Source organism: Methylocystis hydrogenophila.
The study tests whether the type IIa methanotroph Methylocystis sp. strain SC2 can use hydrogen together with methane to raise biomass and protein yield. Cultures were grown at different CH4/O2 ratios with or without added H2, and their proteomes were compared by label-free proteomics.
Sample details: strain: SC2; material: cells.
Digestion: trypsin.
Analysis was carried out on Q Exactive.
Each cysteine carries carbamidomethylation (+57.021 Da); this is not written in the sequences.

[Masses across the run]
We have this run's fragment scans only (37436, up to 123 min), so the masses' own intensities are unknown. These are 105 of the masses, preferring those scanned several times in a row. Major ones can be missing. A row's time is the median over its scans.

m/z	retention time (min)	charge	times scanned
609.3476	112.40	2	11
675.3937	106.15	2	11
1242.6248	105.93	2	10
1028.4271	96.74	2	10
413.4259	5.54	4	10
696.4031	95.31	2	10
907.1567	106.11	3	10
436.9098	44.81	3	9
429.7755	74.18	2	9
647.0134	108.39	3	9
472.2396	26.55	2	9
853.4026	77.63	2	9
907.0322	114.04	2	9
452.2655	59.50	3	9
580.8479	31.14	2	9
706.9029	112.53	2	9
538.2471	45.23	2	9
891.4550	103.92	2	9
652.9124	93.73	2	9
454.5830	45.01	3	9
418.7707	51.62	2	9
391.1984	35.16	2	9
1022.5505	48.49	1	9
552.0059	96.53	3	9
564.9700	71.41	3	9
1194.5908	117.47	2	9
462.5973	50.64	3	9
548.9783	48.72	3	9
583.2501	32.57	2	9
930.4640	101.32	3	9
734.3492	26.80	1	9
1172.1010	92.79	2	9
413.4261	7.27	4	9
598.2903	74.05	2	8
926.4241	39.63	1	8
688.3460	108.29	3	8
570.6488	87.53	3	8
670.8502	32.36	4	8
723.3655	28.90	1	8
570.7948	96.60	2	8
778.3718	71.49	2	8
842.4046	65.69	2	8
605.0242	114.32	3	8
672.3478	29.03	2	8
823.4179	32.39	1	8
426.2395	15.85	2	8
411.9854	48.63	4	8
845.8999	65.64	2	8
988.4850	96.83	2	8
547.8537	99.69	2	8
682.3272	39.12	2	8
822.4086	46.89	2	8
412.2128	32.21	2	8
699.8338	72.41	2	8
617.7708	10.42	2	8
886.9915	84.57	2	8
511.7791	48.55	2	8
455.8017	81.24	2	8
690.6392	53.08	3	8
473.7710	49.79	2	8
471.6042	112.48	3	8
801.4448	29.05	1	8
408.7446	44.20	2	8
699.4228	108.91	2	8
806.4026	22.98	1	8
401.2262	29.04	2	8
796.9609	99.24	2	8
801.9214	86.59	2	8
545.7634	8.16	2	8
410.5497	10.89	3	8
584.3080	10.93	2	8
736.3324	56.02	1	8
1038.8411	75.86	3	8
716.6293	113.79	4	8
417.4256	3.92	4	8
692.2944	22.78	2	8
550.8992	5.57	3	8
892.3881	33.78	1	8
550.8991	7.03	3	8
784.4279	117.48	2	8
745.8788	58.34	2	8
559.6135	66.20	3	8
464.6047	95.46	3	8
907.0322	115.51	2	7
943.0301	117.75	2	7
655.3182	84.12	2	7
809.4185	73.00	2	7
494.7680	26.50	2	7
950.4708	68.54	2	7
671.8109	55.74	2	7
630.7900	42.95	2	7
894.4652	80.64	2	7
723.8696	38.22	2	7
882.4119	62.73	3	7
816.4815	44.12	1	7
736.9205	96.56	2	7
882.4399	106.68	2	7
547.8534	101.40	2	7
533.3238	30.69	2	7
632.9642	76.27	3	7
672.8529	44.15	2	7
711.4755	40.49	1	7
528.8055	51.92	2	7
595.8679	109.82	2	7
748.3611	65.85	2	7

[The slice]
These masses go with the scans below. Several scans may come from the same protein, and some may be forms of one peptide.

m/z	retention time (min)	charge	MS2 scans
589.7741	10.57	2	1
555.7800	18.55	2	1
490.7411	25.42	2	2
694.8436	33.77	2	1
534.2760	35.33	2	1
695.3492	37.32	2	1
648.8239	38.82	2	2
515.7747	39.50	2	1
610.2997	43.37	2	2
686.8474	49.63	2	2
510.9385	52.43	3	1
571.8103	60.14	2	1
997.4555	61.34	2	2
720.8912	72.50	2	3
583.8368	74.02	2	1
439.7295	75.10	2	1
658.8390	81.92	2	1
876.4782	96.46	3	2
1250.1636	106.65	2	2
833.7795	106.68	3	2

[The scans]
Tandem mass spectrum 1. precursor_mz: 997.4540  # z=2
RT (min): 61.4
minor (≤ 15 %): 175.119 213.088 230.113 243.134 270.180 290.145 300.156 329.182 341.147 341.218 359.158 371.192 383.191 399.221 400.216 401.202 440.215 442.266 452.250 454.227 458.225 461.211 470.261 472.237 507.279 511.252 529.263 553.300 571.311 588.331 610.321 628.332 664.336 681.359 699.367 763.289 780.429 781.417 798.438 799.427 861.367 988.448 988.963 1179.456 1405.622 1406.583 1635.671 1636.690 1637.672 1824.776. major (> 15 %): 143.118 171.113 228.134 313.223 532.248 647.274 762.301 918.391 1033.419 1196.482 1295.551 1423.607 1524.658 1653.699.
Peptide: AVGLETQVYDGVDDAGNDR
Confidence: firm
Peak annotations: 175.12 y1 | 290.15 y2 | 461.21 y4 | 532.25 y5 | 647.27 y6 | 762.30 y7 | 861.37 y8 | 918.39 y9 | 1033.42 y10 | 1196.48 y11 | 1295.55 y12 | 1423.61 y13 | 1524.66 y14 | 1653.70 y15 | 171.11 b2 | 228.13 b3 | 341.22 b4 | 470.26 b5 | 571.31 b6 | 699.37 b7 | 798.44 b8 | 1179.46 y11-NH3 | 1406.58 y13-NH3 | 452.25 b5-H2O | 553.30 b6-H2O | 681.36 b7-H2O | 780.43 b8-H2O | 781.42 b8-NH3 | 143.12 a2 | 313.22 a4 | 442.27 a5 | 988.45 precursor-H2O++ | 230.11 internal-TQ | 243.13 internal-LE | 270.18 internal-VGL | 300.16 internal-GLE | 329.18 internal-TQV | 341.15 internal-ETQ-H2O | 359.16 internal-ETQ | 399.22 internal-VGLE | 401.20 internal-GLET | 458.23 internal-ETQV | 472.24 internal-LETQ

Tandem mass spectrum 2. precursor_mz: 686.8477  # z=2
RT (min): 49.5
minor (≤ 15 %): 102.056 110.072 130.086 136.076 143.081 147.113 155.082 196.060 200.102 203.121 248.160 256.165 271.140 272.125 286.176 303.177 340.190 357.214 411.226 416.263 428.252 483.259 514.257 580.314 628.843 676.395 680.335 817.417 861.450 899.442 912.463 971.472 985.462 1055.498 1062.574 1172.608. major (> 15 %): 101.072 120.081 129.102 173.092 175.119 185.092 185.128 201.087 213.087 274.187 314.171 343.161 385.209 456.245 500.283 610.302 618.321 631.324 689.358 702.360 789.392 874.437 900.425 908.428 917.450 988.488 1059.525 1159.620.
Peptide: AEIAAQSAMPEVR
Confidence: firm
Peak annotations: 175.12 y1 | 274.19 y2 | 500.28 y4 | 631.32 y5 | 702.36 y6 | 789.39 y7 | 917.45 y8 | 988.49 y9 | 1059.53 y10 | 1172.61 y11 | 201.09 b2 | 314.17 b3 | 385.21 b4 | 456.25 b5 | 483.26 y4-NH3 | 899.44 y8-H2O | 900.43 y8-NH3 | 173.09 a2 | 286.18 a3 | 357.21 a4 | 428.25 a5 | 143.08 internal-AA | 185.13 internal-IA | 200.10 internal-AQ | 256.17 internal-IAA | 271.14 internal-AAQ | 101.07 Q immonium | 102.06 E immonium

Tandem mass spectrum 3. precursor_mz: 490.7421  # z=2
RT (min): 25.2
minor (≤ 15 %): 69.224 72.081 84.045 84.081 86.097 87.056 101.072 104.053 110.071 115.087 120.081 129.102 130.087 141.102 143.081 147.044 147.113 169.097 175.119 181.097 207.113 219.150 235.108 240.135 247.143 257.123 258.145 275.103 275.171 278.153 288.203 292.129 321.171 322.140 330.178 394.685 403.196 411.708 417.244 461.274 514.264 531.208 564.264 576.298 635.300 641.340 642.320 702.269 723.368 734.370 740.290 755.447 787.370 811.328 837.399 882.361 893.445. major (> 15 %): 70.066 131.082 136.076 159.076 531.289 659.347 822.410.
Peptide: SAYQNELR
Confidence: firm
Peak annotations: 175.12 y1 | 288.20 y2 | 417.24 y3 | 531.29 y4 | 659.35 y5 | 330.18 y5++ | 822.41 y6 | 411.71 y6++ | 893.45 y7 | 159.08 b2 | 322.14 b3 | 514.26 y4-NH3 | 641.34 y5-H2O | 642.32 y5-NH3 | 321.17 y5-H2O++ | 403.20 y6-NH3++ | 131.08 a2 | 207.11 internal-AY-CO | 235.11 internal-AY | 292.13 internal-YQ | 84.05 E-H2O immonium | 86.10 L/I immonium | 87.06 N immonium | 101.07 Q immonium | 136.08 Y immonium
Probable co-eluting peptide: AANFDSVQK (2+), giving 143.08 b2 | 147.11 y1 | 257.12 b3 | 275.17 y2 | 461.27 y4 | 576.30 y5 | 723.37 y6

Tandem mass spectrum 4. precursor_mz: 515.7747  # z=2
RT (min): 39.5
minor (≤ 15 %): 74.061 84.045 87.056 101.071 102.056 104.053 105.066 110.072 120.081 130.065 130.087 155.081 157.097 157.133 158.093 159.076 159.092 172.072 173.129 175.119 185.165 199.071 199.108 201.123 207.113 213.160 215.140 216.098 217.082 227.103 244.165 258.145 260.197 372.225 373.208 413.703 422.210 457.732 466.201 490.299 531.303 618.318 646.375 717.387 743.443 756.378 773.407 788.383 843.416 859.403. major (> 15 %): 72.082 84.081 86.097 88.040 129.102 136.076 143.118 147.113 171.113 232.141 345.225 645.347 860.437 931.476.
Peptide: VASQNWIGR
Confidence: firm
Peak annotations: 175.12 y1 | 232.14 y2 | 345.23 y3 | 531.30 y4 | 645.35 y5 | 773.41 y6 | 860.44 y7 | 931.48 y8 | 171.11 b2 | 258.15 b3 | 158.09 y1-NH3 | 756.38 y6-NH3 | 843.42 y7-NH3 | 422.21 y7-NH3++ | 457.73 y8-NH3++ | 143.12 a2 | 159.08 internal-AS | 216.10 internal-SQ | 72.08 V immonium | 84.05 Q-NH3 immonium | 86.10 L/I immonium | 87.06 N immonium | 101.07 Q immonium | 159.09 W immonium

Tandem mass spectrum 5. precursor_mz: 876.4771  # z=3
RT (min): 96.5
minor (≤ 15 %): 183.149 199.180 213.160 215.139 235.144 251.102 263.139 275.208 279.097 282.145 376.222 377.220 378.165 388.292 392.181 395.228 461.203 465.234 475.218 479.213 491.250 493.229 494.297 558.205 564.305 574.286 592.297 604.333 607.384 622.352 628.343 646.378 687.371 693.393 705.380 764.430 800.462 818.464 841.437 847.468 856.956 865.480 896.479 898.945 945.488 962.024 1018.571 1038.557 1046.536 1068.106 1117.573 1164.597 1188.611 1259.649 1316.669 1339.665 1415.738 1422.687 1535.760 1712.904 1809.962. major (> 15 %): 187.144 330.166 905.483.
Peptide: TIDYVILPPSLVGAAATPSDEELKK
Confidence: firm
Peak annotations: 275.21 y2 | 388.29 y3 | 646.38 y5 | 945.49 y8 | 1046.54 y9 | 1117.57 y10 | 1188.61 y11 | 1259.65 y12 | 1316.67 y13 | 1415.74 y14 | 1712.90 y17 | 856.96 y17++ | 1809.96 y18 | 905.48 y18++ | 962.02 y19++ | 1018.57 y20++ | 1068.11 y21++ | 215.14 b2 | 330.17 b3 | 493.23 b4 | 592.30 b5 | 705.38 b6 | 818.46 b7 | 896.48 y18-H2O++ | 475.22 b4-H2O | 574.29 b5-H2O | 687.37 b6-H2O | 800.46 b7-H2O | 187.14 a2 | 465.23 a4 | 564.31 a5 | 213.16 internal-VI | 235.14 internal-YV-CO | 251.10 internal-DY-CO | 263.14 internal-YV | 279.10 internal-DY | 282.15 internal-PPS | 376.22 internal-YVI | 378.17 internal-DYV | 392.18 internal-IDY | 395.23 internal-LPPS | 491.25 internal-IDYV | 494.30 internal-PPSLV | 558.21 internal-PSDEE

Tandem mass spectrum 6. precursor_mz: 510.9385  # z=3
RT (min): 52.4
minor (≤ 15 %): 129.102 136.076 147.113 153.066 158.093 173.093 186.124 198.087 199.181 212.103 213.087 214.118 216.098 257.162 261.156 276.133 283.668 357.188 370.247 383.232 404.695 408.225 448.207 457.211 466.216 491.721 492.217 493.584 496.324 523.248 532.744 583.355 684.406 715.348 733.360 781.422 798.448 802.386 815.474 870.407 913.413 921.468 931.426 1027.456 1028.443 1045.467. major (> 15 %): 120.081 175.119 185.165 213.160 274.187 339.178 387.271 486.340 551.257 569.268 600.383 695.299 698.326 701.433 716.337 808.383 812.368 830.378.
Peptide: EARPDFNTNVIVR
Confidence: firm
Peak annotations: 175.12 y1 | 274.19 y2 | 387.27 y3 | 486.34 y4 | 600.38 y5 | 701.43 y6 | 815.47 y7 | 357.19 b3 | 569.27 b5 | 716.34 b6 | 830.38 b7 | 931.43 b8 | 466.22 b8++ | 1045.47 b9 | 158.09 y1-NH3 | 257.16 y2-NH3 | 370.25 y3-NH3 | 583.36 y5-NH3 | 684.41 y6-NH3 | 798.45 y7-NH3 | 339.18 b3-H2O | 551.26 b5-H2O | 276.13 b5-H2O++ | 698.33 b6-H2O | 812.37 b7-H2O | 913.41 b8-H2O | 457.21 b8-H2O++ | 1027.46 b9-H2O | 1028.44 b9-NH3 | 173.09 a2 | 802.39 a7 | 185.17 internal-VI-CO | 186.12 internal-NV-CO | 198.09 internal-NT-H2O | 213.09 internal-PD | 213.16 internal-VI | 214.12 internal-NV | 216.10 internal-NT | 120.08 F immonium

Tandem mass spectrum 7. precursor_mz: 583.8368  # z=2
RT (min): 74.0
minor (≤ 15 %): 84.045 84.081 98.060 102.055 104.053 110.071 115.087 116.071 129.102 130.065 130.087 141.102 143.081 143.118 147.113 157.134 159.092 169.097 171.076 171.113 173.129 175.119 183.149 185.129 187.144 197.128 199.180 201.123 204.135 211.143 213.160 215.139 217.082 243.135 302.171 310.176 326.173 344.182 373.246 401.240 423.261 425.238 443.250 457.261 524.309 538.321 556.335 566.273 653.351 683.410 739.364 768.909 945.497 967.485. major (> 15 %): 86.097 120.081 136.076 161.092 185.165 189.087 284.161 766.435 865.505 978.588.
Peptide: STLVIETLYK
Confidence: firm
Peak annotations: 147.11 y1 | 310.18 y2 | 423.26 y3 | 524.31 y4 | 653.35 y5 | 766.44 y6 | 865.51 y7 | 978.59 y8 | 189.09 b2 | 302.17 b3 | 401.24 b4 | 129.10 y1-H2O | 130.09 y1-NH3 | 171.08 b2-H2O | 284.16 b3-H2O | 161.09 a2 | 373.25 a4 | 185.17 internal-LV-CO | 187.14 internal-TL-CO | 197.13 internal-TL-H2O | 213.16 internal-LV | 215.14 internal-TL | 243.14 internal-IE | 326.17 internal-IET-H2O | 344.18 internal-IET | 443.25 internal-VIET | 84.05 E-H2O immonium | 84.08 K-NH3 immonium | 86.10 L/I immonium | 102.06 E immonium | 136.08 Y immonium

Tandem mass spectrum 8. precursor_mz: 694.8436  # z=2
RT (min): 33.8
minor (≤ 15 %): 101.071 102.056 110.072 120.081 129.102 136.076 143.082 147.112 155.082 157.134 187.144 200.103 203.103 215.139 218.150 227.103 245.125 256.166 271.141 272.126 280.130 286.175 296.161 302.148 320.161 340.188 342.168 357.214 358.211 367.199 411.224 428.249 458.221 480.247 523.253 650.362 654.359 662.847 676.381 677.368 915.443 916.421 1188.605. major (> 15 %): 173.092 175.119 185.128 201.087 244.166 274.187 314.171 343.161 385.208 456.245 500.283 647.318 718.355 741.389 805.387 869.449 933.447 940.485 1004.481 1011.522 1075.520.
Against scan 2, the neutral mass is about 15.99 Da heavier. Recurring here: scan 2's b2, b3, b4, b5, y1, y2 and y4. Shifted by that mass: that scan's y5 to 647.32, y6 to 718.36, y7 to 805.39, y8 to 933.45, y9 to 1004.48.
Peptide: AEIAAQSAM(ox)PEVR
Confidence: firm
Peak annotations: 175.12 y1 | 274.19 y2 | 500.28 y4 | 647.32 y5 | 718.36 y6 | 805.39 y7 | 933.45 y8 | 1004.48 y9 | 1075.52 y10 | 1188.61 y11 | 201.09 b2 | 314.17 b3 | 385.21 b4 | 456.25 b5 | 654.36 y6-CH4SO | 741.39 y7-CH4SO | 869.45 y8-CH4SO | 915.44 y8-H2O | 916.42 y8-NH3 | 458.22 y8-H2O++ | 940.49 y9-CH4SO | 1011.52 y10-CH4SO | 296.16 b3-H2O | 367.20 b4-H2O | 173.09 a2 | 286.18 a3 | 357.21 a4 | 428.25 a5 | 662.85 precursor-CH4SO++ | 143.08 internal-AA | 157.13 internal-IA-CO | 185.13 internal-IA | 200.10 internal-AQ | 227.10 internal-PE | 256.17 internal-IAA | 271.14 internal-AAQ | 101.07 Q immonium | 102.06 E immonium

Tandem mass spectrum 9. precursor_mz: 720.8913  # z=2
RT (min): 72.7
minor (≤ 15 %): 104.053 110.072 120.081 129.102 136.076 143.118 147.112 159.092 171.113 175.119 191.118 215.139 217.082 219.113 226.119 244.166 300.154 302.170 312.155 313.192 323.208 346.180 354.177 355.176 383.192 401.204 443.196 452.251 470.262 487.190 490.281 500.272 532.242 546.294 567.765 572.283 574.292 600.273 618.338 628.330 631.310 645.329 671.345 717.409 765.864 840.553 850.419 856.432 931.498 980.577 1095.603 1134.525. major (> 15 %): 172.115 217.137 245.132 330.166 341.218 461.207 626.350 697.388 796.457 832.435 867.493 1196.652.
Peptide: MITDIAVAGVEPPK
Confidence: firm
Peak annotations: 147.11 y1 | 244.17 y2 | 341.22 y3 | 470.26 y4 | 626.35 y6 | 697.39 y7 | 796.46 y8 | 867.49 y9 | 980.58 y10 | 1095.60 y11 | 1196.65 y12 | 245.13 b2 | 346.18 b3 | 461.21 b4 | 574.29 b5 | 645.33 b6 | 129.10 y1-H2O | 323.21 y3-H2O | 452.25 y4-H2O | 443.20 b4-H2O | 217.14 a2 | 546.29 a5 | 143.12 internal-AV-CO | 171.11 internal-AV | 215.14 internal-IT | 217.08 internal-TD | 300.15 internal-DIA | 312.16 internal-ITD-H2O | 330.17 internal-ITD | 383.19 internal-GVEP | 401.20 internal-TDIA | 104.05 M immonium

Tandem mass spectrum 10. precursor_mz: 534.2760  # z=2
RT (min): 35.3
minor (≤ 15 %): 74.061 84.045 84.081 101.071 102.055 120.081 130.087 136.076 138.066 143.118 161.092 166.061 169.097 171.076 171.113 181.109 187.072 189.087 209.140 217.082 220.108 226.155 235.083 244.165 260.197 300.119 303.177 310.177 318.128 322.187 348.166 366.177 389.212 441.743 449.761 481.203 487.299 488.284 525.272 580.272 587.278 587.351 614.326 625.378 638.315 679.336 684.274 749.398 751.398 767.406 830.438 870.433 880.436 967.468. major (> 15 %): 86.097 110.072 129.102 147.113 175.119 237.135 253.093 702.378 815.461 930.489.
Peptide: HDIDVVVDR
Confidence: firm
Peak annotations: 175.12 y1 | 389.21 y3 | 488.28 y4 | 587.35 y5 | 702.38 y6 | 815.46 y7 | 930.49 y8 | 253.09 b2 | 366.18 b3 | 481.20 b4 | 580.27 b5 | 679.34 b6 | 235.08 b2-H2O | 348.17 b3-H2O | 525.27 precursor-H2O++ | 86.10 L/I immonium | 110.07 H immonium

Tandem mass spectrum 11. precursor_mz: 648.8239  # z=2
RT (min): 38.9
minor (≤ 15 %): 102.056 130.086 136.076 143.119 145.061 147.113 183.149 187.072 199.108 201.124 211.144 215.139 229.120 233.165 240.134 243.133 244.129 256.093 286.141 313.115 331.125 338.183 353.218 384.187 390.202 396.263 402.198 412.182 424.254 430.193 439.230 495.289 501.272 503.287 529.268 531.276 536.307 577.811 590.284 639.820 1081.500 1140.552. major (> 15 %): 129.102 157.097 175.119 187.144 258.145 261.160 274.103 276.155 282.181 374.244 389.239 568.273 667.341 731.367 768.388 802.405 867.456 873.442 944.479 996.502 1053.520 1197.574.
Peptide: VGSGEVTVETYR
Confidence: firm
Peak annotations: 175.12 y1 | 338.18 y2 | 439.23 y3 | 568.27 y4 | 667.34 y5 | 768.39 y6 | 867.46 y7 | 996.50 y8 | 1053.52 y9 | 1140.55 y10 | 1197.57 y11 | 157.10 b2 | 244.13 b3 | 430.19 b5 | 590.28 y11-H2O++ | 412.18 b5-H2O | 129.10 a2 | 402.20 a5 | 639.82 precursor-H2O++ | 145.06 internal-GS | 187.07 internal-GE | 201.12 internal-VT | 229.12 internal-EV | 256.09 internal-SGE-H2O | 274.10 internal-SGE | 286.14 internal-GEV | 331.13 internal-GSGE | 102.06 E immonium | 136.08 Y immonium

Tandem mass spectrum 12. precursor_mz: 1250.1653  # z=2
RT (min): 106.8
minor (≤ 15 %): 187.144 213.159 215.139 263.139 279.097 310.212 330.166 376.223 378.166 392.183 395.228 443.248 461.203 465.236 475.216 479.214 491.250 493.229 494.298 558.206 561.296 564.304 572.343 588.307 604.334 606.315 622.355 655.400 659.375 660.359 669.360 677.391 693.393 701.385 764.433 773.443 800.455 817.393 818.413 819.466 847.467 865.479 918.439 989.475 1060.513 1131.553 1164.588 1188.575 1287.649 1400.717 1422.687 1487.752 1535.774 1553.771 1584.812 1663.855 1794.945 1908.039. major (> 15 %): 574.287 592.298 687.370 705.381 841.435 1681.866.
Against scan 5, this peptide measures about 128.09 Da lighter. The peaks in common include scan 5's b2, b3, b4, b5 and b6. Moved by the same mass: scan 5's y8 to 817.39 (y7 here), y9 to 918.44 (y8 here), y10 to 989.48 (y9 here), y11 to 1060.51 (y10 here), y12 to 1131.55 (y11 here).
Peptide: TIDYVILPPSLVGAAATPSDEELK
Confidence: firm
Peak annotations: 817.39 y7 | 918.44 y8 | 989.48 y9 | 1060.51 y10 | 1131.55 y11 | 1188.58 y12 | 1287.65 y13 | 1400.72 y14 | 1487.75 y15 | 1584.81 y16 | 1681.87 y17 | 841.44 y17++ | 1794.95 y18 | 1908.04 y19 | 215.14 b2 | 330.17 b3 | 493.23 b4 | 592.30 b5 | 705.38 b6 | 1663.86 y17-H2O | 475.22 b4-H2O | 574.29 b5-H2O | 687.37 b6-H2O | 800.46 b7-H2O | 187.14 a2 | 465.24 a4 | 564.30 a5 | 677.39 a6 | 213.16 internal-VI | 263.14 internal-YV | 279.10 internal-DY | 376.22 internal-YVI | 378.17 internal-DYV | 392.18 internal-IDY | 395.23 internal-LPPS | 491.25 internal-IDYV | 494.30 internal-PPSLV | 558.21 internal-PSDEE

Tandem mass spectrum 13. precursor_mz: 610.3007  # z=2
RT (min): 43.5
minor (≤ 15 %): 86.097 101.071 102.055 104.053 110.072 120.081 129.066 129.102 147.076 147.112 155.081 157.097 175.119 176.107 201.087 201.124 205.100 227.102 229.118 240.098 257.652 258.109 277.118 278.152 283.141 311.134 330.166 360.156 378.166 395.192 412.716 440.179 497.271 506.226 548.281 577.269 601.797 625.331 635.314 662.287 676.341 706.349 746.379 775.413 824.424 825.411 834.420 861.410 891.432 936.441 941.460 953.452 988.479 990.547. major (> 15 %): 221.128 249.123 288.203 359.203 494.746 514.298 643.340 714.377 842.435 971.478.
Peptide: TFEQAEPELR
Confidence: firm
Peak annotations: 175.12 y1 | 288.20 y2 | 514.30 y4 | 643.34 y5 | 714.38 y6 | 842.44 y7 | 971.48 y8 | 249.12 b2 | 378.17 b3 | 506.23 b4 | 497.27 y4-NH3 | 625.33 y5-H2O | 824.42 y7-H2O | 825.41 y7-NH3 | 412.72 y7-H2O++ | 360.16 b3-H2O | 221.13 a2 | 201.09 internal-AE | 227.10 internal-EP | 240.10 internal-EQ-H2O | 258.11 internal-EQ | 277.12 internal-FE | 86.10 L/I immonium | 101.07 Q immonium | 102.06 E immonium | 120.08 F immonium
Probable co-eluting peptide: TMPGQASPFER (2+), giving 548.28 y4 | 635.31 y5 | 706.35 y6 | 891.43 y8 | 988.48 y9

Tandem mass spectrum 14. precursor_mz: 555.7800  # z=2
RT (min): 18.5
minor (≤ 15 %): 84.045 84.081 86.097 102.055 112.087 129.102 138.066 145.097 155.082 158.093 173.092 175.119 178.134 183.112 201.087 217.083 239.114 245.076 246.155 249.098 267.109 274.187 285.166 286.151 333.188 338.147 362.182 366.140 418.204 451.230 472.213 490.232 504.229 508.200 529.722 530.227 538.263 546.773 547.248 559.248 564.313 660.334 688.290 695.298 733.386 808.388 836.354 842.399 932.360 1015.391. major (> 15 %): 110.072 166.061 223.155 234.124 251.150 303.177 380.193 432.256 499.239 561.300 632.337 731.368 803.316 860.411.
Peptide: LHEAIEDQR
Confidence: firm
Peak annotations: 175.12 y1 | 303.18 y2 | 418.20 y3 | 547.25 y4 | 660.33 y5 | 731.37 y6 | 860.41 y7 | 499.24 y8++ | 251.15 b2 | 380.19 b3 | 451.23 b4 | 564.31 b5 | 808.39 b7 | 158.09 y1-NH3 | 285.17 y2-H2O | 286.15 y2-NH3 | 842.40 y7-H2O | 490.23 y8-H2O++ | 362.18 b3-H2O | 223.16 a2 | 546.77 precursor-H2O++ | 173.09 internal-EA-CO | 201.09 internal-EA | 217.08 internal-ED-CO | 239.11 internal-HE-CO | 245.08 internal-ED | 249.10 internal-HE-H2O | 267.11 internal-HE | 338.15 internal-HEA | 84.05 E-H2O immonium | 86.10 L/I immonium | 102.06 E immonium | 110.07 H immonium | 112.09 R-NH3 immonium

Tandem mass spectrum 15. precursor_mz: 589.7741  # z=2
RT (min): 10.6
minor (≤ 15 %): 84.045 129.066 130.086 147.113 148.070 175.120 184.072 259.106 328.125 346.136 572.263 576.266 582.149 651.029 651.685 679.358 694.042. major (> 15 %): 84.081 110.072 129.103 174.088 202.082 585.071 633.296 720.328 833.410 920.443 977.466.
Peptide: NSGSLSGGESQR
Confidence: firm
Peak annotations: 175.12 y1 | 633.30 y6 | 720.33 y7 | 833.41 y8 | 920.44 y9 | 977.47 y10 | 202.08 b2 | 259.11 b3 | 346.14 b4 | 184.07 b2-H2O | 328.13 b4-H2O | 174.09 a2 | 84.05 E-H2O immonium

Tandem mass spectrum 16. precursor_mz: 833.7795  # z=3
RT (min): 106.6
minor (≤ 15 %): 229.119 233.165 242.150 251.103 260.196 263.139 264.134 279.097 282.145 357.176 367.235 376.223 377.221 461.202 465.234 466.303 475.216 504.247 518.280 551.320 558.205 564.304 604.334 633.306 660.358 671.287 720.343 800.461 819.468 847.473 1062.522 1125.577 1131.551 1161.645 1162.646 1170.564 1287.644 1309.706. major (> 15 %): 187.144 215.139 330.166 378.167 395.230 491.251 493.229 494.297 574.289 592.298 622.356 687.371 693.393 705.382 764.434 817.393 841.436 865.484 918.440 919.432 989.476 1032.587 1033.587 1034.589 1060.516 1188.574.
Same neutral mass as scan 12, at another charge and at about the same time. The peaks in common include that scan's y7, y8, y9, y10, y11, y12, y13 and y17++.
Peptide: TIDYVILPPSLVGAAATPSDEELK
Confidence: firm
Peak annotations: 260.20 y2 | 518.28 y4 | 633.31 y5 | 720.34 y6 | 817.39 y7 | 918.44 y8 | 989.48 y9 | 1060.52 y10 | 1131.55 y11 | 1188.57 y12 | 1287.64 y13 | 841.44 y17++ | 215.14 b2 | 330.17 b3 | 493.23 b4 | 592.30 b5 | 705.38 b6 | 1170.56 y12-H2O | 475.22 b4-H2O | 574.29 b5-H2O | 687.37 b6-H2O | 800.46 b7-H2O | 187.14 a2 | 465.23 a4 | 564.30 a5 | 229.12 internal-ID | 251.10 internal-DY-CO | 263.14 internal-YV | 264.13 internal-PPS-H2O | 279.10 internal-DY | 282.15 internal-PPS | 357.18 internal-ATPS | 376.22 internal-YVI | 378.17 internal-DYV | 395.23 internal-LPPS | 491.25 internal-IDYV | 494.30 internal-PPSLV | 551.32 internal-PPSLVG | 558.21 internal-PSDEE | 671.29 internal-PSDEEL

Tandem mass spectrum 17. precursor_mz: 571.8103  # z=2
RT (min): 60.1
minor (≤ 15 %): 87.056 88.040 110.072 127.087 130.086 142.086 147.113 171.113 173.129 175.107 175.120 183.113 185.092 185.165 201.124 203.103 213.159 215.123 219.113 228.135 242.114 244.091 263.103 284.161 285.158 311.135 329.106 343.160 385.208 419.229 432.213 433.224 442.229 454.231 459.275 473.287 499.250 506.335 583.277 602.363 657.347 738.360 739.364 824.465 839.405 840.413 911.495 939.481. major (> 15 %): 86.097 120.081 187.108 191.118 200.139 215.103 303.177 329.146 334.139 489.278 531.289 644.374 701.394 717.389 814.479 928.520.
Peptide: DVNLGLVEQR
Confidence: firm
Peak annotations: 175.12 y1 | 303.18 y2 | 531.29 y4 | 644.37 y5 | 701.39 y6 | 814.48 y7 | 928.52 y8 | 215.10 b2 | 329.15 b3 | 442.23 b4 | 499.25 b5 | 911.50 y8-NH3 | 311.14 b3-H2O | 88.04 a1 | 187.11 a2 | 171.11 internal-LG | 185.17 internal-LV-CO | 200.14 internal-NL-CO | 213.16 internal-LV | 228.14 internal-NL | 285.16 internal-NLG | 86.10 L/I immonium | 87.06 N immonium

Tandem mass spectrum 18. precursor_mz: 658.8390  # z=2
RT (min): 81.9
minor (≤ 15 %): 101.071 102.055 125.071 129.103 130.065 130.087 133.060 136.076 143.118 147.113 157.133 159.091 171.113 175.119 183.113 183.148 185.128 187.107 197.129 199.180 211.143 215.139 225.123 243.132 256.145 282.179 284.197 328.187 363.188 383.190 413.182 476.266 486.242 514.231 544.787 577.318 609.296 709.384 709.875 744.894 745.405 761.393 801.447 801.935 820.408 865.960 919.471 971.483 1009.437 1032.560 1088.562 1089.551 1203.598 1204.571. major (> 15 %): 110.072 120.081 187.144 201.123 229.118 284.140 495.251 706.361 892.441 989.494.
Peptide: unknown

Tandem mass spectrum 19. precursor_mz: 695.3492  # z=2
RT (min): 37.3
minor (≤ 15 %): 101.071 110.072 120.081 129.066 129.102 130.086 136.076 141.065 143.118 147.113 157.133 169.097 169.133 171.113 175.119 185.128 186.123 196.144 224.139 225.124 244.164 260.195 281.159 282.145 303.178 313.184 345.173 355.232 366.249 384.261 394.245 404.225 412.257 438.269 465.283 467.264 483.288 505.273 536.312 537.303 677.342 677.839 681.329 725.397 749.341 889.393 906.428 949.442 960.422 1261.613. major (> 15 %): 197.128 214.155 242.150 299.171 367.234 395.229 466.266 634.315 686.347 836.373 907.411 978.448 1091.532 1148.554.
Peptide: QLGLAASDETTQR
Confidence: firm
Peak annotations: 175.12 y1 | 303.18 y2 | 404.23 y3 | 505.27 y4 | 634.32 y5 | 749.34 y6 | 836.37 y7 | 907.41 y8 | 978.45 y9 | 1091.53 y10 | 1148.55 y11 | 242.15 b2 | 299.17 b3 | 412.26 b4 | 483.29 b5 | 889.39 y8-H2O | 224.14 b2-H2O | 225.12 b2-NH3 | 281.16 b3-H2O | 282.15 b3-NH3 | 394.25 b4-H2O | 395.23 b4-NH3 | 465.28 b5-H2O | 466.27 b5-NH3 | 537.30 b6-NH3 | 101.07 a1 | 214.16 a2 | 384.26 a4 | 686.35 precursor-H2O++ | 143.12 internal-LG-CO | 157.13 internal-LA-CO | 171.11 internal-LG | 185.13 internal-LA | 313.18 internal-GLAA | 355.23 internal-LGLA

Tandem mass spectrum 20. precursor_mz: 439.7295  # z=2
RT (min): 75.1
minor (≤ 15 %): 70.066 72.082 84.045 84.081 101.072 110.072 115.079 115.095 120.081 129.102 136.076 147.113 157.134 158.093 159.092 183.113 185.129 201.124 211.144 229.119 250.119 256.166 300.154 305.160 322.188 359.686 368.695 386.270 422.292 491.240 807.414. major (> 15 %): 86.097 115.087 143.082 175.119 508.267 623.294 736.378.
Peptide: AALDWFR
Confidence: firm
Peak annotations: 175.12 y1 | 322.19 y2 | 508.27 y3 | 623.29 y4 | 736.38 y5 | 368.70 y5++ | 807.41 y6 | 143.08 b2 | 256.17 b3 | 158.09 y1-NH3 | 305.16 y2-NH3 | 491.24 y3-NH3 | 359.69 y5-H2O++ | 115.09 a2 | 157.13 internal-AL-CO | 185.13 internal-AL | 201.12 internal-LD-CO | 229.12 internal-LD | 300.15 internal-ALD | 86.10 L/I immonium | 120.08 F immonium | 159.09 W immonium

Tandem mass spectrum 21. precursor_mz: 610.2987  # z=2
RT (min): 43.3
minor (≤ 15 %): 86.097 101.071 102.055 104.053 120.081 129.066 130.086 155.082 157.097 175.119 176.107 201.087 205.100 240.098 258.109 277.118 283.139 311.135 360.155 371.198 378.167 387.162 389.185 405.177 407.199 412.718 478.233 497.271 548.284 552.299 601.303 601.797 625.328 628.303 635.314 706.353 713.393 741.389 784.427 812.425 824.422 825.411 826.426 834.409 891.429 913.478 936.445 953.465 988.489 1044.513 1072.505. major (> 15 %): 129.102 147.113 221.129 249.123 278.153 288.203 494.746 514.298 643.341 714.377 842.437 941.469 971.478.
The same precursor as scan 13 and at about the same time. The peaks in common include that scan's b3, y1, y2, y4, y5, y6, y7 and y8.
Peptide: TFEQAEPELR
Confidence: firm
Peak annotations: 175.12 y1 | 288.20 y2 | 514.30 y4 | 643.34 y5 | 714.38 y6 | 842.44 y7 | 971.48 y8 | 249.12 b2 | 378.17 b3 | 497.27 y4-NH3 | 625.33 y5-H2O | 824.42 y7-H2O | 825.41 y7-NH3 | 412.72 y7-H2O++ | 953.47 y8-H2O | 360.16 b3-H2O | 221.13 a2 | 201.09 internal-AE | 240.10 internal-EQ-H2O | 258.11 internal-EQ | 277.12 internal-FE | 405.18 internal-FEQ | 86.10 L/I immonium | 101.07 Q immonium | 102.06 E immonium | 120.08 F immonium
Probable co-eluting peptide: TMPGQASPFER (2+), giving 548.28 y4 | 635.31 y5 | 706.35 y6 | 834.41 y7 | 891.43 y8 | 988.49 y9

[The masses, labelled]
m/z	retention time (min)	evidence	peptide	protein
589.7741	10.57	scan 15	NSGSLSGGESQR	uvrA
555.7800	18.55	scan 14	LHEAIEDQR	Parvulin-like PPIase (A0ABX6EKK5)
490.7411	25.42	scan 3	SAYQNELR	Parvulin-like PPIase (A0ABX6EKK5)
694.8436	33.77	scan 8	AEIAAQSAM(ox)PEVR	Parvulin-like PPIase (A0ABX6EKK5)
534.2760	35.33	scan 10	HDIDVVVDR	uvrA
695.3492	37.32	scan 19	QLGLAASDETTQR	Parvulin-like PPIase (A0ABX6EKK5)
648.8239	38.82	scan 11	VGSGEVTVETYR	Parvulin-like PPIase (A0ABX6EKK5)
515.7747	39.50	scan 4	VASQNWIGR	Parvulin-like PPIase (A0ABX6EKK5)
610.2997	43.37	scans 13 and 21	TFEQAEPELR	Parvulin-like PPIase (A0ABX6EKK5)
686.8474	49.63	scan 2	AEIAAQSAMPEVR	Parvulin-like PPIase (A0ABX6EKK5)
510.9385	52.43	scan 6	EARPDFNTNVIVR	Parvulin-like PPIase (A0ABX6EKK5)
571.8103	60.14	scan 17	DVNLGLVEQR	Parvulin-like PPIase (A0ABX6EKK5)
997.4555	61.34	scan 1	AVGLETQVYDGVDDAGNDR	Parvulin-like PPIase (A0ABX6EKK5)
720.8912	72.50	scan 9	MITDIAVAGVEPPK	Parvulin-like PPIase (A0ABX6EKK5)
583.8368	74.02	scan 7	STLVIETLYK	uvrA
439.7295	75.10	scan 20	AALDWFR	uvrA
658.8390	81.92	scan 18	not assigned	-
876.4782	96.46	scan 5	TIDYVILPPSLVGAAATPSDEELKK	Parvulin-like PPIase (A0ABX6EKK5)
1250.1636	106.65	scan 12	TIDYVILPPSLVGAAATPSDEELK	Parvulin-like PPIase (A0ABX6EKK5)
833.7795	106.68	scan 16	TIDYVILPPSLVGAAATPSDEELK	Parvulin-like PPIase (A0ABX6EKK5)

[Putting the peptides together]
- Scans 1, 2, 3, 4, 5, 6, 8, 9, 11, 12, 13, 14, 16, 17, 19 and 21: 13 peptides of Parvulin-like PPIase (F7D13_15210, A0ABX6EKK5, Methylocystis rosea). These scans cover residues 7-15, 49-68, 108-120, 166-179, 194-218, 313-322, 367-389, 391-399, 411-429 and 539-551 of its 635 residues.
- Scans 7, 10, 15 and 20: 4 peptides of UvrABC system protein A (uvrA, A0A3G8M435, Methylocystis rosea). These scans cover residues 217-225, 477-483, 524-535 and 688-697 of its 1000 residues.